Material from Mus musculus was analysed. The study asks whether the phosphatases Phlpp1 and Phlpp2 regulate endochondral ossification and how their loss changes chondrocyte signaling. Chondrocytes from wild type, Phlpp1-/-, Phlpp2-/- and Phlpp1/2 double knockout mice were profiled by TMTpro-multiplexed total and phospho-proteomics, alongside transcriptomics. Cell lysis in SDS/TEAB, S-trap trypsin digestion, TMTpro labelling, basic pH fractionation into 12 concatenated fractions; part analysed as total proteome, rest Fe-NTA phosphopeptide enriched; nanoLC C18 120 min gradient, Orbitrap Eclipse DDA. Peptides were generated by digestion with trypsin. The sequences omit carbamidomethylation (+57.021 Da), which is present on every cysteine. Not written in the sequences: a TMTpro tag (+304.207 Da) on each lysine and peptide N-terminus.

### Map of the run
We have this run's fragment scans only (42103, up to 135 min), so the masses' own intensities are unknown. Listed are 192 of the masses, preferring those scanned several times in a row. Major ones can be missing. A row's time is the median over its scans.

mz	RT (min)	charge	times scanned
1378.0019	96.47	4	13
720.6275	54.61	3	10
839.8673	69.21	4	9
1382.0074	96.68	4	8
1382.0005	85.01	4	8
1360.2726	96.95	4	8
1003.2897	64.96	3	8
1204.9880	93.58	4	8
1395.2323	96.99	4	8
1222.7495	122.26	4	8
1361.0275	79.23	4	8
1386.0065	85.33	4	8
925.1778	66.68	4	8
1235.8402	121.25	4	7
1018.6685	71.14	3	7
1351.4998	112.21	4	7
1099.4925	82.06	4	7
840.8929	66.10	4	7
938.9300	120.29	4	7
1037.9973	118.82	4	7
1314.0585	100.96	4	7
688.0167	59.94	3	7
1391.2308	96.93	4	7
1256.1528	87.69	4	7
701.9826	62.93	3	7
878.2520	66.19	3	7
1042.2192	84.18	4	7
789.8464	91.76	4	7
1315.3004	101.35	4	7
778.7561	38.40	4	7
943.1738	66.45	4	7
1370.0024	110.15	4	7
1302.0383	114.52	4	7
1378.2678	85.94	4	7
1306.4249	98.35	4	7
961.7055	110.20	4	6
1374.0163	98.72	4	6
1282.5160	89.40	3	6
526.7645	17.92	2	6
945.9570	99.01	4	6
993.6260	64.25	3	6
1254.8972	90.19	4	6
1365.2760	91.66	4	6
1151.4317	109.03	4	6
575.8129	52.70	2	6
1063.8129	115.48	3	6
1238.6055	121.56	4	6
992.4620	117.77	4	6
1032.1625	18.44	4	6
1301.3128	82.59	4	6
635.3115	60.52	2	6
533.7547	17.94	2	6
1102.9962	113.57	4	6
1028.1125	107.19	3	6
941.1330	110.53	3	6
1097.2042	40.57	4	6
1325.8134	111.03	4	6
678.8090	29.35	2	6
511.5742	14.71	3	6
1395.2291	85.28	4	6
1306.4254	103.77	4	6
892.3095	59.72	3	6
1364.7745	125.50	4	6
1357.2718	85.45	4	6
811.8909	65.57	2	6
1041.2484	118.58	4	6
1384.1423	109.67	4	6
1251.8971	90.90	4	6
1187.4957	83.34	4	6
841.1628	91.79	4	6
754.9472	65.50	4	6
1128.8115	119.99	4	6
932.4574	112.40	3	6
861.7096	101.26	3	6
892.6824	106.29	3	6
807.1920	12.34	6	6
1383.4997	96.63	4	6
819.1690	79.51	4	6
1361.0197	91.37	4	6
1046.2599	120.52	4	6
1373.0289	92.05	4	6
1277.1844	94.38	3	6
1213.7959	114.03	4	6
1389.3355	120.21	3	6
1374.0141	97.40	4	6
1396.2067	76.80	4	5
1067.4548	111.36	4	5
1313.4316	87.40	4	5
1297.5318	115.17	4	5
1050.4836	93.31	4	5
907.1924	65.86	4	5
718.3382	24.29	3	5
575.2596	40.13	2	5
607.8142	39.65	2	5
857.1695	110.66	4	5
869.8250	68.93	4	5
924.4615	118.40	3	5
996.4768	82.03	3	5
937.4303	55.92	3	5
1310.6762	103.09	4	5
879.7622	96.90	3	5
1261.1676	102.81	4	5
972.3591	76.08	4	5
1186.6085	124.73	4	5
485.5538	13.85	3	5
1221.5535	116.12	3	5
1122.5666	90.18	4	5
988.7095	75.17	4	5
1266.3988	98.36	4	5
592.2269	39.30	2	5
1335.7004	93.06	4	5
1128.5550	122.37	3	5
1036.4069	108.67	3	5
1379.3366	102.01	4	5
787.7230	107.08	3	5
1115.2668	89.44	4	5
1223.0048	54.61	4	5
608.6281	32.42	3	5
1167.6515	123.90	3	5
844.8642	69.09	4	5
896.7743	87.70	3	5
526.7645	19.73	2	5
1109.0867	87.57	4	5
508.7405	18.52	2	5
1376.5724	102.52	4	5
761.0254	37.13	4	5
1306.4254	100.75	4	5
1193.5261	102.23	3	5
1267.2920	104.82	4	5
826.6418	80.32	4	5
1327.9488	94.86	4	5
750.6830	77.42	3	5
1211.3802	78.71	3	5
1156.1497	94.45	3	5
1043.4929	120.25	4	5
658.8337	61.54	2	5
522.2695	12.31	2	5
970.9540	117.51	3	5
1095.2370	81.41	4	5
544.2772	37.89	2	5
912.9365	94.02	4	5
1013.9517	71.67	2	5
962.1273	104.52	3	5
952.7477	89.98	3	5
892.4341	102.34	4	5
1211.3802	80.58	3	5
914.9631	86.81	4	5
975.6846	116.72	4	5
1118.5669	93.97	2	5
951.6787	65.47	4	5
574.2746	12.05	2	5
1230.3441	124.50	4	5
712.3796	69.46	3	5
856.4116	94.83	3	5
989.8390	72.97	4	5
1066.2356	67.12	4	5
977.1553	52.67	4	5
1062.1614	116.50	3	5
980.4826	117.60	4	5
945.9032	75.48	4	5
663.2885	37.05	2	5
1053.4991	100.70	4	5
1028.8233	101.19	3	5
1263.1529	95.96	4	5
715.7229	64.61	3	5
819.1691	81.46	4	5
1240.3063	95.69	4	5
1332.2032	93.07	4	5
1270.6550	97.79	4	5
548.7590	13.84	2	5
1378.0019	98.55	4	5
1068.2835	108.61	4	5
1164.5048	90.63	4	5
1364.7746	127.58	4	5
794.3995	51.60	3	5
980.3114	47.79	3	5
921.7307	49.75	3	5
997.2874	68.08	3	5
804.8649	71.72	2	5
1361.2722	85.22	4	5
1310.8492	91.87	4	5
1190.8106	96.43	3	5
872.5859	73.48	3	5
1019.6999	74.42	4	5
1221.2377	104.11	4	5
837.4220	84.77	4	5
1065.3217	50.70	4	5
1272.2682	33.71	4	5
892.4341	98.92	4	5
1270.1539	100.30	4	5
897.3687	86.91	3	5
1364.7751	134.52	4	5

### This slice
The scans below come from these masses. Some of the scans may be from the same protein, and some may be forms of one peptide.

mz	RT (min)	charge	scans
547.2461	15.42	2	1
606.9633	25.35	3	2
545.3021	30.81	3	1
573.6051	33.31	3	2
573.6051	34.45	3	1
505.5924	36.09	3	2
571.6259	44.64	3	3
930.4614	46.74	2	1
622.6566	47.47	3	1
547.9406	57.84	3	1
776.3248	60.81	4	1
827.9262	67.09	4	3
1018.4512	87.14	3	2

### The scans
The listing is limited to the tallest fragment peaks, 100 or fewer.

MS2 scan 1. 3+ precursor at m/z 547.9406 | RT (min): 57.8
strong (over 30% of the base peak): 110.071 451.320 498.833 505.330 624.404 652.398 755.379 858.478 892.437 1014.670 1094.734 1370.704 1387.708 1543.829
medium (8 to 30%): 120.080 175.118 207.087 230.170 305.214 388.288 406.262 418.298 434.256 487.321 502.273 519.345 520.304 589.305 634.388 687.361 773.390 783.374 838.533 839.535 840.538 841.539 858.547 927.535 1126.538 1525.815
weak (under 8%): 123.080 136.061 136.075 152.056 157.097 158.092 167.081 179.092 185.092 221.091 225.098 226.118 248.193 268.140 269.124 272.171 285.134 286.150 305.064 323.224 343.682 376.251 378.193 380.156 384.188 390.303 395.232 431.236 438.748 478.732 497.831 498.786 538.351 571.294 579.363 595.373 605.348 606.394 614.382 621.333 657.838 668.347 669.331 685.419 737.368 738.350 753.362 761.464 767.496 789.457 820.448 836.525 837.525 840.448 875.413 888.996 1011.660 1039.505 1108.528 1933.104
Fragment ions:
y1 +R: 175.12
y3 +QQ: 431.24
y4 +A: 502.27
y5 +S: 589.31
y6++ +P: 343.68
b1 +L: 418.30
b2 +S: 505.33
b3 +F: 652.40
b4 +H: 789.46
b4++: 395.23
b5++ +S(+79.97): 478.73
y1-NH3: 158.09
y2-NH3: 286.15
y5-H2O: 571.29
y6-H2O: 668.35
y6-NH3: 669.33
y7-H3PO4: 755.38
y7-H3PO4++: 378.19
y8-H3PO4: 892.44
y9-H3PO4: 1039.51
y10-H3PO4: 1126.54
b2-H2O: 487.32
b3-H2O: 634.39
b5-H3PO4: 858.48
b9-H3PO4++: 621.33
a1: 390.30
a3: 624.40
a4: 761.46
internal PS-CO: 157.10
internal PS-H2O: 167.08
internal PS: 185.09
internal FH: 285.13
internal HS(+79.97): 305.06
internal PSAQ: 384.19
imm(H): 110.07
imm(F): 120.08
intact tag: 305.21
Possible identities:
  LSFHS(+79.97)PSAQQR [0.99]

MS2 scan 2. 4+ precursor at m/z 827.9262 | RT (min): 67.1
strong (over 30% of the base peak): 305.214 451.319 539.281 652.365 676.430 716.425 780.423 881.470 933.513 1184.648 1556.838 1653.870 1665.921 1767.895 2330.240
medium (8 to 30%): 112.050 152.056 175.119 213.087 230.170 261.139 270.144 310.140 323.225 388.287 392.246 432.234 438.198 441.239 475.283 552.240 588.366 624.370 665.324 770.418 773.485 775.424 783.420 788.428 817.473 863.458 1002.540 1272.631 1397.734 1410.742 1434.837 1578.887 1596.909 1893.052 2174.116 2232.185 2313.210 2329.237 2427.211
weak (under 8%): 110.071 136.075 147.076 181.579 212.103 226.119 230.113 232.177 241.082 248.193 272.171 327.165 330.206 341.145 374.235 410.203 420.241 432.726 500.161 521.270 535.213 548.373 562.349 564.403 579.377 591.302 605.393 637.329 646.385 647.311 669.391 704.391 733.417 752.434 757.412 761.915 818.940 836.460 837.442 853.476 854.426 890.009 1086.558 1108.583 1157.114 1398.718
Fragment ions:
y1 +K: 451.32
y2 +Q: 579.38
y3 +P: 676.43
y4 +C: 836.46
y5 +P: 933.51
b1 +S: 392.25
b2 +M(+15.99): 539.28
b3 +L: 652.37
b4 +Q: 780.42
b5 +T: 881.47
y2-NH3: 562.35
y3-NH3++: 330.21
y6-H3PO4: 1002.54
y7-H3PO4: 1434.84
y9-H3PO4: 1578.89
y10-H3PO4: 1665.92
y11-H3PO4++: 890.01
y12-H3PO4: 1893.05
y16-H3PO4: 2330.24
b2-CH4SO: 475.28
b2-H2O: 521.27
b3-CH4SO: 588.37
b4-CH4SO: 716.43
b5-CH4SO: 817.47
b5-H2O: 863.46
a3: 624.37
a5: 853.48
internal QT-H2O: 212.10
internal PD: 213.09
internal PQ: 226.12
internal QT: 230.11
internal PPD: 310.14
internal QTP: 327.17
internal PDQ: 341.15
internal PPDQ: 438.20
internal PPDQN: 552.24
internal PPDQNL: 665.32
intact tag: 305.21
Possible identities:
  SM(+15.99)LQTPPDQNLSGSKS(+79.97)PCPQK [0.95]

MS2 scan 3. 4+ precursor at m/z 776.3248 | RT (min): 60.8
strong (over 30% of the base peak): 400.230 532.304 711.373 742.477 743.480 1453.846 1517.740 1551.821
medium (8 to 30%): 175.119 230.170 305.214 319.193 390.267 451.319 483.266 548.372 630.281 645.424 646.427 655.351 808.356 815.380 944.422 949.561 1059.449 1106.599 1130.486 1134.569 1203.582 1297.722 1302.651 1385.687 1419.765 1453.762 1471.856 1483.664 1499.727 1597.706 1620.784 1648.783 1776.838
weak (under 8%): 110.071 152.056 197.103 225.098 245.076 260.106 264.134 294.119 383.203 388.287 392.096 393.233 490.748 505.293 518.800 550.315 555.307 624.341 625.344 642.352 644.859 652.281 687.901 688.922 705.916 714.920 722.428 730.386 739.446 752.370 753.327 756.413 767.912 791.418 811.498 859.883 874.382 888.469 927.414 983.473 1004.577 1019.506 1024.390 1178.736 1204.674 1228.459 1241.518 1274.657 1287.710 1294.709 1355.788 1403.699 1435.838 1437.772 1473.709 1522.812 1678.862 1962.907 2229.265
Fragment ions:
y1 +R: 175.12
y3 +PQ: 400.23
y5 +AT(+79.97): 652.28
y6 +T: 753.33
y10: 1228.46
b3 +SGT(+79.97): 630.28
b6++ +PPR: 490.75
b8 +PG: 1134.57
b12++: 808.36
y3-NH3: 383.20
y4-H3PO4: 483.27
y6-H3PO4: 655.35
y7-H3PO4: 815.38
y8-H3PO4: 944.42
y8-H2O: 1024.39
y9-H3PO4: 1059.45
y10-H3PO4: 1130.49
b3-H3PO4: 532.30
b8-H3PO4++: 518.80
b9-H3PO4: 1203.58
b10-H3PO4: 1302.65
b11-H3PO4: 1403.70
b11-H2O: 1483.66
b12-H3PO4: 1517.74
b12-H2O: 1597.71
b13-H3PO4: 1648.78
b14-H3PO4: 1776.84
b16-H3PO4: 1962.91
intact tag: 305.21
Possible identities:
  SGT(+79.97)PPRPGS(+79.97)VTNMQADECTAT(+79.97)PQR [0.80]
  S(+79.97)GTPPRPGS(+79.97)VTNMQADECTAT(+79.97)PQR [0.15]
The doubt is over which residue is modified.

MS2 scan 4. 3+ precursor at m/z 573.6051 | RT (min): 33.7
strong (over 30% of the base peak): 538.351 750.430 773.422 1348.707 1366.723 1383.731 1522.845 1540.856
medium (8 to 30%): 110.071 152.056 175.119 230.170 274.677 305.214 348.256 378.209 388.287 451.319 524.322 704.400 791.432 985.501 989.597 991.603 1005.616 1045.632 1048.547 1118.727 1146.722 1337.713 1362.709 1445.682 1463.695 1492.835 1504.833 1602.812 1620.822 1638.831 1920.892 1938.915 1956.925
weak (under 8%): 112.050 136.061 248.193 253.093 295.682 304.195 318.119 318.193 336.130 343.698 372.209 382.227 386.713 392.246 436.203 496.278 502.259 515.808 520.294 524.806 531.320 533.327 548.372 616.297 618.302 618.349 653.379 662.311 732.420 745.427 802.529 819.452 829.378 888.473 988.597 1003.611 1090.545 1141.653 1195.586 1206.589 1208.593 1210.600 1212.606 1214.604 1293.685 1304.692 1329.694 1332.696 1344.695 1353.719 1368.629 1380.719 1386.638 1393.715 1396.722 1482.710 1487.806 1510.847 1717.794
Fragment ions:
y1 +K: 451.32
y2 +S: 538.35
y3 +D: 653.38
y4 +P: 750.43
b1 +S: 392.25
b2++ +R: 274.68
b3++ +S: 318.19
y4-H2O: 732.42
y5-H3PO4: 819.45
b2-NH3: 531.32
b3-NH3: 618.35
b4-H3PO4: 704.40
b5-H3PO4++: 436.20
intact tag: 305.21
Possible identities:
  SRSS(+79.97)S(+79.97)PDSK [0.90]

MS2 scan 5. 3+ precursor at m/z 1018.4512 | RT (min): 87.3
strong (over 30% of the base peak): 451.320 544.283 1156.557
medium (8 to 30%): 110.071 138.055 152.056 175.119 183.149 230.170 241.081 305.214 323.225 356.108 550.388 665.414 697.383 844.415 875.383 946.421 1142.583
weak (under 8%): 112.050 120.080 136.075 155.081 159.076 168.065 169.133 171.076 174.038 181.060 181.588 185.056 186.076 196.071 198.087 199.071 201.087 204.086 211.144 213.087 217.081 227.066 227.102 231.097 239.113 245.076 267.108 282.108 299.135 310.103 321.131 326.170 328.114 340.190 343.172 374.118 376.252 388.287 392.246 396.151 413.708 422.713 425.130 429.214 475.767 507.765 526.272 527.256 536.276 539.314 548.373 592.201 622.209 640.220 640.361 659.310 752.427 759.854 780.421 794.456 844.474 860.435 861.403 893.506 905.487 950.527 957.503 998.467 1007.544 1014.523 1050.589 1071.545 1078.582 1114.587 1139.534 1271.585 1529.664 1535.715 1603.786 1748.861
Fragment ions:
y1 +R: 175.12
y5: 544.28
y6 +D: 659.31
y8 +SE: 875.38
y9 +A: 946.42
y11 +PL: 1156.56
y12 +D: 1271.59
y14 +EE: 1529.66
b1 +S: 392.25
b2 +F: 539.31
b3 +T: 640.36
b4 +G: 697.38
b5 +M(+15.99): 844.42
b6 +L: 957.50
b7 +G: 1014.52
b8 +G: 1071.55
b9 +A: 1142.58
y3-NH3: 343.17
y5-H2O: 526.27
y5-NH3: 527.26
y11-NH3: 1139.53
b5-CH4SO: 780.42
b6-CH4SO: 893.51
b7-CH4SO: 950.53
b8-CH4SO: 1007.54
b9-CH4SO: 1078.58
a9: 1114.59
internal TG: 159.08
internal PL-CO: 183.15
internal SE-H2O: 199.07
internal AE: 201.09
internal PL: 211.14
internal DP: 213.09
internal SE: 217.08
internal ED-H2O: 227.07
internal ED: 245.08
internal PSN: 299.14
internal DPL: 326.17
internal EED-H2O: 356.11
internal EED: 374.12
imm(F): 120.08
intact tag: 305.21
Possible identities:
  SFTGM(+15.99)LGGASS(+79.97)GAEEDPLASEDPSNAR [0.50]
  SFTGM(+15.99)LGGAS(+79.97)SGAEEDPLASEDPSNAR [0.50]
The doubt is over which residue is modified.

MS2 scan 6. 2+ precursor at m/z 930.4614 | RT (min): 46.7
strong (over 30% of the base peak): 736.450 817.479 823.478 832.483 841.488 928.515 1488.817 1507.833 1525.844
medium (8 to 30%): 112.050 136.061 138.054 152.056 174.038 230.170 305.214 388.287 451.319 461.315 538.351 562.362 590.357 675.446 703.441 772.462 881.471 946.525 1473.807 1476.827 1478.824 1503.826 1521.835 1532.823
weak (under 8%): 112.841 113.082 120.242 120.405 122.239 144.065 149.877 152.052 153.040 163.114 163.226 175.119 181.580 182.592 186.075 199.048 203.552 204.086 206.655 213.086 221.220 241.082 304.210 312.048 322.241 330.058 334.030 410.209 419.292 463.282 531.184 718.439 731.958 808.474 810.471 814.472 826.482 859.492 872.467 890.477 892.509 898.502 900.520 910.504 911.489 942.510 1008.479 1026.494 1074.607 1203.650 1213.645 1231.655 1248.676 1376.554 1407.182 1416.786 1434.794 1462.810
Fragment ions:
y1 +K: 451.32
y2 +S: 538.35
y4 +PT: 736.45
b1 +R: 461.32
b2 +E: 590.36
b3 +I: 703.44
y4-H2O: 718.44
y6-H3PO4: 892.51
b4-H3PO4: 772.46
b5-H3PO4: 859.49
b6-H3PO4: 1026.49
a2: 562.36
a3: 675.45
p-H3PO4++: 881.47
intact tag: 305.21
Possible identities:
  REIS(+79.97)SS(+79.97)PTSK [0.80]
  REIS(+79.97)S(+79.97)SPTSK [0.15]
The doubt is over which residue is modified.

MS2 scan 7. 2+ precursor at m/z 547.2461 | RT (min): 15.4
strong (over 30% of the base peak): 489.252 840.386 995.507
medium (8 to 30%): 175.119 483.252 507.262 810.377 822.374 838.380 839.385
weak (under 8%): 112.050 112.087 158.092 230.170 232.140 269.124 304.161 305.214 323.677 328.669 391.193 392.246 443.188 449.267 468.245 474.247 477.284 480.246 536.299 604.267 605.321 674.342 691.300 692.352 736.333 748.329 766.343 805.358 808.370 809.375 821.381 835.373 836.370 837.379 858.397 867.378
Fragment ions:
y1 +R: 175.12
y2 +E: 304.16
y3 +S: 391.19
b1 +S: 392.25
b2 +G: 449.27
b3 +S: 536.30
y1-NH3: 158.09
y6-H3PO4: 604.27
b4-H3PO4: 605.32
b5-H3PO4: 692.35
imm(R-NH3): 112.09
intact tag: 305.21
Possible identities:
  SGSS(+79.97)SER [0.85]

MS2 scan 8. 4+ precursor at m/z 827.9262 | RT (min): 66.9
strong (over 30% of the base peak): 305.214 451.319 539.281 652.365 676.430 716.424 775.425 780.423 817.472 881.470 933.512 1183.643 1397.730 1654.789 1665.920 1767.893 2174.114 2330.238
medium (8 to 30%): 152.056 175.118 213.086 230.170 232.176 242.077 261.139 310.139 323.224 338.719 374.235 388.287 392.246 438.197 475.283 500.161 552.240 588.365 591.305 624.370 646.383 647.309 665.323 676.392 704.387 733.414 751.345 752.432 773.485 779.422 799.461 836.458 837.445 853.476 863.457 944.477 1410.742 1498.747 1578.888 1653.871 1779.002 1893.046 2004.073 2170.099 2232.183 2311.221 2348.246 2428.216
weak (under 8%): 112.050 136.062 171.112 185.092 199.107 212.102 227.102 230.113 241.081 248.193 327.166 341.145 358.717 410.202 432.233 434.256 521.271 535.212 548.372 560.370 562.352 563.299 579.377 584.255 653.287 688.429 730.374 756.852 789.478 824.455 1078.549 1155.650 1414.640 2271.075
Same precursor as scan 2 and at about the same time. Recurring here: scan 2's b3, b4, b5, y1, y2, y3, y4 and y5.
Fragment ions:
y1 +K: 451.32
y2 +Q: 579.38
y3 +P: 676.43
y3++: 338.72
y4 +C: 836.46
y5 +P: 933.51
y16: 2428.22
b1 +S: 392.25
b2 +M(+15.99): 539.28
b3 +L: 652.37
b4 +Q: 780.42
b5 +T: 881.47
y2-NH3: 562.35
y9-H3PO4: 1578.89
y10-H3PO4: 1665.92
y11-H3PO4: 1779.00
y12-H3PO4: 1893.05
y16-H3PO4: 2330.24
b2-CH4SO: 475.28
b2-H2O: 521.27
b3-CH4SO: 588.37
b4-CH4SO: 716.42
b5-CH4SO: 817.47
b5-H2O: 863.46
a3: 624.37
a4: 752.43
a5: 853.48
internal PPD: 310.14
internal QTP: 327.17
internal PDQ: 341.15
internal PPDQ: 438.20
internal PPDQN: 552.24
internal PPDQNL: 665.32
intact tag: 305.21
Possible identities:
  SM(+15.99)LQTPPDQNLSGSKS(+79.97)PCPQK [0.85]
  SM(+15.99)LQTPPDQNLSGS(+79.97)KSPCPQK [0.10]
The doubt is over which residue is modified.

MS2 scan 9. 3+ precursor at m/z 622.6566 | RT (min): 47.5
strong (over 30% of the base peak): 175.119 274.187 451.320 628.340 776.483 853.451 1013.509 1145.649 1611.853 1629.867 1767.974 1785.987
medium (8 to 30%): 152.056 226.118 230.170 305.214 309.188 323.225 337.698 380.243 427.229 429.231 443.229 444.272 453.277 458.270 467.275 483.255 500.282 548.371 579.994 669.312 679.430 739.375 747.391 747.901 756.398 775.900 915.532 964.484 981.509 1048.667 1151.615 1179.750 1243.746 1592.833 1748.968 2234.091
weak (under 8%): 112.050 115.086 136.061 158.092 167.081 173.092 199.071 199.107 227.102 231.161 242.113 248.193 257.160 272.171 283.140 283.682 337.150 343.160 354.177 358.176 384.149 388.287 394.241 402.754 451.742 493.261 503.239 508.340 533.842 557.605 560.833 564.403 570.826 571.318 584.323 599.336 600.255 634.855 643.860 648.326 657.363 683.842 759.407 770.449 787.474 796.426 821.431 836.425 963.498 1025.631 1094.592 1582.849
Fragment ions:
y1 +R: 175.12
y2 +V: 274.19
y4 +PE: 500.28
y5 +A: 571.32
y6 +G: 628.34
y7 +Q: 756.40
y8 +P: 853.45
y8++: 427.23
y9 +Q: 981.51
y10 +L: 1094.59
y11 +G: 1151.62
b1++ +R: 231.16
b3++ +SS(+79.97): 358.18
b5++ +GL: 443.23
b6 +Q: 1013.51
b9++ +PQG: 648.33
b10++ +A: 683.84
y1-NH3: 158.09
y2-NH3: 257.16
y4-NH3: 483.26
y7-NH3: 739.38
y8-NH3: 836.43
y9-H2O: 963.50
y9-NH3: 964.48
b3-H3PO4++: 309.19
b4-H3PO4++: 337.70
b5-H3PO4: 787.47
b5-H3PO4++: 394.24
b6-H3PO4: 915.53
b6-H3PO4++: 458.27
b8-H3PO4++: 570.83
b9-H3PO4++: 599.34
b10-H3PO4++: 634.86
b12-H3PO4++: 747.90
internal GAP: 226.12
internal PQG: 283.14
internal QPQ: 354.18
intact tag: 305.21
Possible identities:
  RSS(+79.97)GLQPQGAPEVR [0.80]
  RS(+79.97)SGLQPQGAPEVR [0.15]
The doubt is over which residue is modified.

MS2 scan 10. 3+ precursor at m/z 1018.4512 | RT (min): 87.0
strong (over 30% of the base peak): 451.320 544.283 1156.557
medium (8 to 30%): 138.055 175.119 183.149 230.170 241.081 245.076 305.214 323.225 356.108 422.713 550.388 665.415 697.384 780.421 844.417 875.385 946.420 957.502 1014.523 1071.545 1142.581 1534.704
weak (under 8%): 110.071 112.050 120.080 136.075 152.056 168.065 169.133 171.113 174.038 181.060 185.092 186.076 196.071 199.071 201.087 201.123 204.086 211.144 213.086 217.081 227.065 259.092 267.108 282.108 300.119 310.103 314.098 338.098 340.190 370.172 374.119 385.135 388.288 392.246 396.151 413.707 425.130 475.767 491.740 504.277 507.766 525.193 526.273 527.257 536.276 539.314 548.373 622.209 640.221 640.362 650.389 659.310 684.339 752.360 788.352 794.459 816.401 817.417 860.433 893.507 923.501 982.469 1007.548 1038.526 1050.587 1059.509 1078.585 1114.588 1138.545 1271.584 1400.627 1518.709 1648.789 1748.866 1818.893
Fragment ions:
y1 +R: 175.12
y5: 544.28
y6 +D: 659.31
y7 +E: 788.35
y8 +S: 875.39
y9 +A: 946.42
y10 +L: 1059.51
y11 +P: 1156.56
y12 +D: 1271.58
y13 +E: 1400.63
b1 +S: 392.25
b2 +F: 539.31
b3 +T: 640.36
b4 +G: 697.38
b5 +M(+15.99): 844.42
b6 +L: 957.50
b7 +G: 1014.52
b8 +G: 1071.55
b9 +A: 1142.58
y5-H2O: 526.27
y5-NH3: 527.26
y11-H2O: 1138.55
b5-CH4SO: 780.42
b6-CH4SO: 893.51
b8-CH4SO: 1007.55
b9-CH4SO: 1078.59
a9: 1114.59
internal LG: 171.11
internal PL-CO: 183.15
internal PS: 185.09
internal SE-H2O: 199.07
internal AE: 201.09
internal PL: 211.14
internal DP: 213.09
internal SE: 217.08
internal ED-H2O: 227.07
internal EE-H2O: 241.08
internal ED: 245.08
internal EE: 259.09
internal DPS-H2O: 282.11
internal DPS: 300.12
internal EED-H2O: 356.11
internal PSNA: 370.17
internal EED: 374.12
imm(F): 120.08
intact tag: 305.21
Possible identities:
  SFTGM(+15.99)LGGASS(+79.97)GAEEDPLASEDPSNAR [0.60]
  SFTGM(+15.99)LGGAS(+79.97)SGAEEDPLASEDPSNAR [0.40]
The doubt is over which residue is modified.

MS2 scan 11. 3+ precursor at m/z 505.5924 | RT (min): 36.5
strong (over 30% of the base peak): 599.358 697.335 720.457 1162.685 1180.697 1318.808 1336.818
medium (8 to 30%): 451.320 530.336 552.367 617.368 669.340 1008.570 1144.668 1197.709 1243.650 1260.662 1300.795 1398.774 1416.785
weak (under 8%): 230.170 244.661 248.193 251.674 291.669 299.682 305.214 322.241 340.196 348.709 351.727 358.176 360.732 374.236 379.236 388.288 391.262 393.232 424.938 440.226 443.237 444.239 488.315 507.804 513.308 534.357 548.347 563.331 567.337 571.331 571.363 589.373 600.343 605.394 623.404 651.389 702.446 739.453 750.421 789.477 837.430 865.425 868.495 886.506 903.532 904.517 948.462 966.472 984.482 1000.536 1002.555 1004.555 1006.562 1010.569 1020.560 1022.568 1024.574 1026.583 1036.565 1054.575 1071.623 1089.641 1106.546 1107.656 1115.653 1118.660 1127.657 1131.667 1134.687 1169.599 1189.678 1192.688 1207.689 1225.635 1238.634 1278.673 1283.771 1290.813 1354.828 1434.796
Fragment ions:
y1 +K: 451.32
y2 +T: 552.37
y3 +A: 623.40
y4 +P: 720.46
y4++: 360.73
y2-H2O: 534.36
y3-H2O: 605.39
y4-H2O: 702.45
y4-H2O++: 351.73
y5-H3PO4: 789.48
b2-H3PO4: 530.34
b3-H3PO4: 697.34
b5-H3PO4: 865.43
b6-H3PO4: 966.47
intact tag: 305.21
Possible identities:
  S(+79.97)RS(+79.97)PATK [0.99]

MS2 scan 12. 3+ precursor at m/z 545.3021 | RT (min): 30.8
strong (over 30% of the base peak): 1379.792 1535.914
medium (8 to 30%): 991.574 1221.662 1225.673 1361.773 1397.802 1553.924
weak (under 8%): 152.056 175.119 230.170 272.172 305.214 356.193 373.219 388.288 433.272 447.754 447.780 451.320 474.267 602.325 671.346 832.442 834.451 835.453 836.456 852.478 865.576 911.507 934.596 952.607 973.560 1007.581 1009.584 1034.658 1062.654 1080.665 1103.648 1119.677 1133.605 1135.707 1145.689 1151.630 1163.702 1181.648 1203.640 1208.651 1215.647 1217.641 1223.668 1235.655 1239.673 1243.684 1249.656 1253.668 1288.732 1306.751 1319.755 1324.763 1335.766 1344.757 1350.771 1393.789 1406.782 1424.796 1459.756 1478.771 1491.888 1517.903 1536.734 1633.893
Fragment ions:
y1 +R: 175.12
y3 +PT: 373.22
y4 +T: 474.27
y5 +Q: 602.33
b1 +Q: 433.27
b2 +K: 865.58
y3-NH3: 356.19
y6-H3PO4: 671.35
y7-H3PO4: 1103.65
b3-H3PO4: 934.60
b4-H3PO4: 1062.65
b5-H3PO4: 1163.70
p: 1633.89
intact tag: 305.21
Possible identities:
  QKS(+79.97)QTPTR [0.65]
  QKSQT(+79.97)PTR [0.25]
The doubt is over which residue is modified.

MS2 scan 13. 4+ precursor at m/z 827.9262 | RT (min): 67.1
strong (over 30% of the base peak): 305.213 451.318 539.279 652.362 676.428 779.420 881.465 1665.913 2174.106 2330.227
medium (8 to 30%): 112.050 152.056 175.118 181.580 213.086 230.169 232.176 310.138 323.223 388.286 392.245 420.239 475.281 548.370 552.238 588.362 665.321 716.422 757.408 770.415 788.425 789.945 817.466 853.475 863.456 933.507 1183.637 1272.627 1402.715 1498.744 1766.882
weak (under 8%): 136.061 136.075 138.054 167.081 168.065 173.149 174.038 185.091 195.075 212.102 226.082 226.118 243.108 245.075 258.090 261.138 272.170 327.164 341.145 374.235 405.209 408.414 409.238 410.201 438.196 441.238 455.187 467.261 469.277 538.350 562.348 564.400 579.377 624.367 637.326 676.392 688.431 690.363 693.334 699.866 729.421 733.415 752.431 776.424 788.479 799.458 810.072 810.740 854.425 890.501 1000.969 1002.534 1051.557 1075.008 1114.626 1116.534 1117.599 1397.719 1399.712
Same precursor as scan 2 and at about the same time. Shared peaks include scan 2's b1, b2, b3, b5, y1, y2, y3 and y5.
Fragment ions:
y1 +K: 451.32
y2 +Q: 579.38
y3 +P: 676.43
y5 +PC: 933.51
y5++: 467.26
y16+++: 810.07
b1 +S: 392.25
b2 +M(+15.99): 539.28
b3 +L: 652.36
b5 +QT: 881.47
y2-NH3: 562.35
y6-H3PO4: 1002.53
y9-H3PO4++: 789.95
y10-H3PO4: 1665.91
y16-H3PO4: 2330.23
b2-CH4SO: 475.28
b3-CH4SO: 588.36
b4-CH4SO: 716.42
b5-CH4SO: 817.47
b5-H2O: 863.46
a3: 624.37
a5: 853.48
internal PPD: 310.14
internal QTP: 327.16
internal PDQ: 341.15
internal PPDQ: 438.20
internal PDQN: 455.19
internal PPDQN: 552.24
internal PPDQNL: 665.32
intact tag: 305.21
Possible identities:
  SM(+15.99)LQTPPDQNLSGSKS(+79.97)PCPQK [0.90]
  SM(+15.99)LQTPPDQNLSGS(+79.97)KSPCPQK [0.05]
The doubt is over which residue is modified.

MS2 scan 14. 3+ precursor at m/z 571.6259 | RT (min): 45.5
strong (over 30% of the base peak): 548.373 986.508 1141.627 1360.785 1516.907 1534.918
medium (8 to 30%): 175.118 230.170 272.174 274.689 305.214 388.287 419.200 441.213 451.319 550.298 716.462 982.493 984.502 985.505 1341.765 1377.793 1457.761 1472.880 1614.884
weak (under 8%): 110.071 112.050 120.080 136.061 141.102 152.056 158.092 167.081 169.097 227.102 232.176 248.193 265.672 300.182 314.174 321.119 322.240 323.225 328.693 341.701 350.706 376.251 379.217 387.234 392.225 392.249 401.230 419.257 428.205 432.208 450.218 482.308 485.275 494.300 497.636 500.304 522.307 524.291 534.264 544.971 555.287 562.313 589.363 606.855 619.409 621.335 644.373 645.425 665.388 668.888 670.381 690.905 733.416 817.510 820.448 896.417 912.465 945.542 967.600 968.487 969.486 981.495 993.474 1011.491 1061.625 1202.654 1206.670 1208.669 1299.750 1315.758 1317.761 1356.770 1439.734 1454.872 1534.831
Fragment ions:
y1 +K: 451.32
y2 +P: 548.37
y2++: 274.69
y3 +A: 619.41
y4 +P: 716.46
y5 +T: 817.51
y8++ +RS(+79.97)T: 621.34
b2-H3PO4++: 265.67
b5-H3PO4++: 450.22
b7-H3PO4++: 534.26
intact tag: 305.21
Possible identities:
  S(+79.97)RS(+79.97)TTPAPK [0.40]
  S(+79.97)RST(+79.97)TPAPK [0.30]
  S(+79.97)RSTT(+79.97)PAPK [0.10]
  SRS(+79.97)T(+79.97)TPAPK [0.10]
The doubt is over which residue is modified.

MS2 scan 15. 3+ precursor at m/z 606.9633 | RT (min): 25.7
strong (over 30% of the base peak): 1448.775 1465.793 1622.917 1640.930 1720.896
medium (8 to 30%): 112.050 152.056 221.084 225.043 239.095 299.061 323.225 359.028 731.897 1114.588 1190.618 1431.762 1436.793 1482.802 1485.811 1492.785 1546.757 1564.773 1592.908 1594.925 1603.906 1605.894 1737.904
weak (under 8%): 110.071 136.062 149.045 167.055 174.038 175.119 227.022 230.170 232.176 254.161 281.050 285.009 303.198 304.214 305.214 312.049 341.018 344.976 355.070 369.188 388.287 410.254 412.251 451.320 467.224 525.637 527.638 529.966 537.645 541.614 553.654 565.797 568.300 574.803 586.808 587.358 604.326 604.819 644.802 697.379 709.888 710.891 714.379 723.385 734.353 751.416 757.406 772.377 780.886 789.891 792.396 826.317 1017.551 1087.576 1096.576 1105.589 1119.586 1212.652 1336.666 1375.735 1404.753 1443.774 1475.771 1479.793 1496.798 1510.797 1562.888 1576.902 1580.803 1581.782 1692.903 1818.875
Fragment ions:
y1 +K: 451.32
y2++ +R: 304.21
y4++ +SE: 412.25
b3-H3PO4: 587.36
p: 1818.88
intact tag: 305.21
Possible identities:
  GRS(+79.97)GSS(+79.97)SERK [0.35]
  GRS(+79.97)GS(+79.97)SSERK [0.30]
  GRSGS(+79.97)S(+79.97)SERK [0.15]
The doubt is over which residue is modified.

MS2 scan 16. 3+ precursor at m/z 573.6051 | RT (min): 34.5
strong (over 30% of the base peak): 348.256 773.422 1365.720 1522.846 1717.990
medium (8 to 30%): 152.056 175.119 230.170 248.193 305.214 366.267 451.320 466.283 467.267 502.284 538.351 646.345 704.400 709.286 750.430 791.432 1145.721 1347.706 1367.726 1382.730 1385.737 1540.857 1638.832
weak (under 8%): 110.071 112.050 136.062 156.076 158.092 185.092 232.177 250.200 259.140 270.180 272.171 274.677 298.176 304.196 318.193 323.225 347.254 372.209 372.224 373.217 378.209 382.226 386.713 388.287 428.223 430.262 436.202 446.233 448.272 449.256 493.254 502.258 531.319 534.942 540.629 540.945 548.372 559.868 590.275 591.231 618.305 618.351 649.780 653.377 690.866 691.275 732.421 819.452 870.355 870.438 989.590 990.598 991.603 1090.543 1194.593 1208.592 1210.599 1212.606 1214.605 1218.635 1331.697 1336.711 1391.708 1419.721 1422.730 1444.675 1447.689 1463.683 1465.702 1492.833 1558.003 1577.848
Same precursor as scan 4. Recurring here: scan 4's b2++, b3++, y1, y2, y3 and y4.
Fragment ions:
y1 +K: 451.32
y2 +S: 538.35
y3 +D: 653.38
y4 +P: 750.43
b2++ +SR: 274.68
b3++ +S: 318.19
b7++: 591.23
y4-H2O: 732.42
y5-H3PO4: 819.45
b2-NH3: 531.32
b3-NH3: 618.35
b4-H3PO4: 704.40
b5-H3PO4++: 436.20
p-H3PO4+++: 540.95
intact tag: 305.21
Possible identities:
  SRSS(+79.97)S(+79.97)PDSK [0.90]

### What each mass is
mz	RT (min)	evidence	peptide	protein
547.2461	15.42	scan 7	SGSS(+79.97)SER	Srrm2
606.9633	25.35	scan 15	GRS(+79.97)GSS(+79.97)SERK (site uncertain)	Srrm2
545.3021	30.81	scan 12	QKS(+79.97)QTPTR (site uncertain)	Srrm2
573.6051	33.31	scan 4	SRSS(+79.97)S(+79.97)PDSK	Srrm2
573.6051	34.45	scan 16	SRSS(+79.97)S(+79.97)PDSK	Srrm2
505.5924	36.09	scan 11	S(+79.97)RS(+79.97)PATK	Srrm2
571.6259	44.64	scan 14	S(+79.97)RS(+79.97)TTPAPK (site uncertain)	Srrm2
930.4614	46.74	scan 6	REIS(+79.97)SS(+79.97)PTSK (site uncertain)	Srrm2
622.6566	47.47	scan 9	RSS(+79.97)GLQPQGAPEVR (site uncertain)	Kif13b
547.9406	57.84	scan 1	LSFHS(+79.97)PSAQQR	Kif13b
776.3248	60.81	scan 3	SGT(+79.97)PPRPGS(+79.97)VTNMQADECTAT(+79.97)PQR (site uncertain)	Srrm2
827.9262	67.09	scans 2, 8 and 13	SM(+15.99)LQTPPDQNLSGSKS(+79.97)PCPQK	Srrm2
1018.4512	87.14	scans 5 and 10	SFTGM(+15.99)LGGASS(+79.97)GAEEDPLASEDPSNAR (site uncertain)	Kif13b

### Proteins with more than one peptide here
- Scans 1, 5, 9 and 10: 3 peptides of Kinesin family member 13B (Kif13b, A0A286YCV9). These scans cover residues 657-667, 1672-1698 and 1797-1810 of its 1847 residues.
- Scans 2, 3, 4, 6, 7, 8, 11, 12, 13, 14, 15 and 16: 9 peptides of Serine/arginine repetitive matrix protein 2 (Srrm2, Q8BTI8). These scans cover residues 248-256, 449-458, 482-488, 720-729, 783-790, 821-844, 942-950 and 969-989 of its 2703 residues.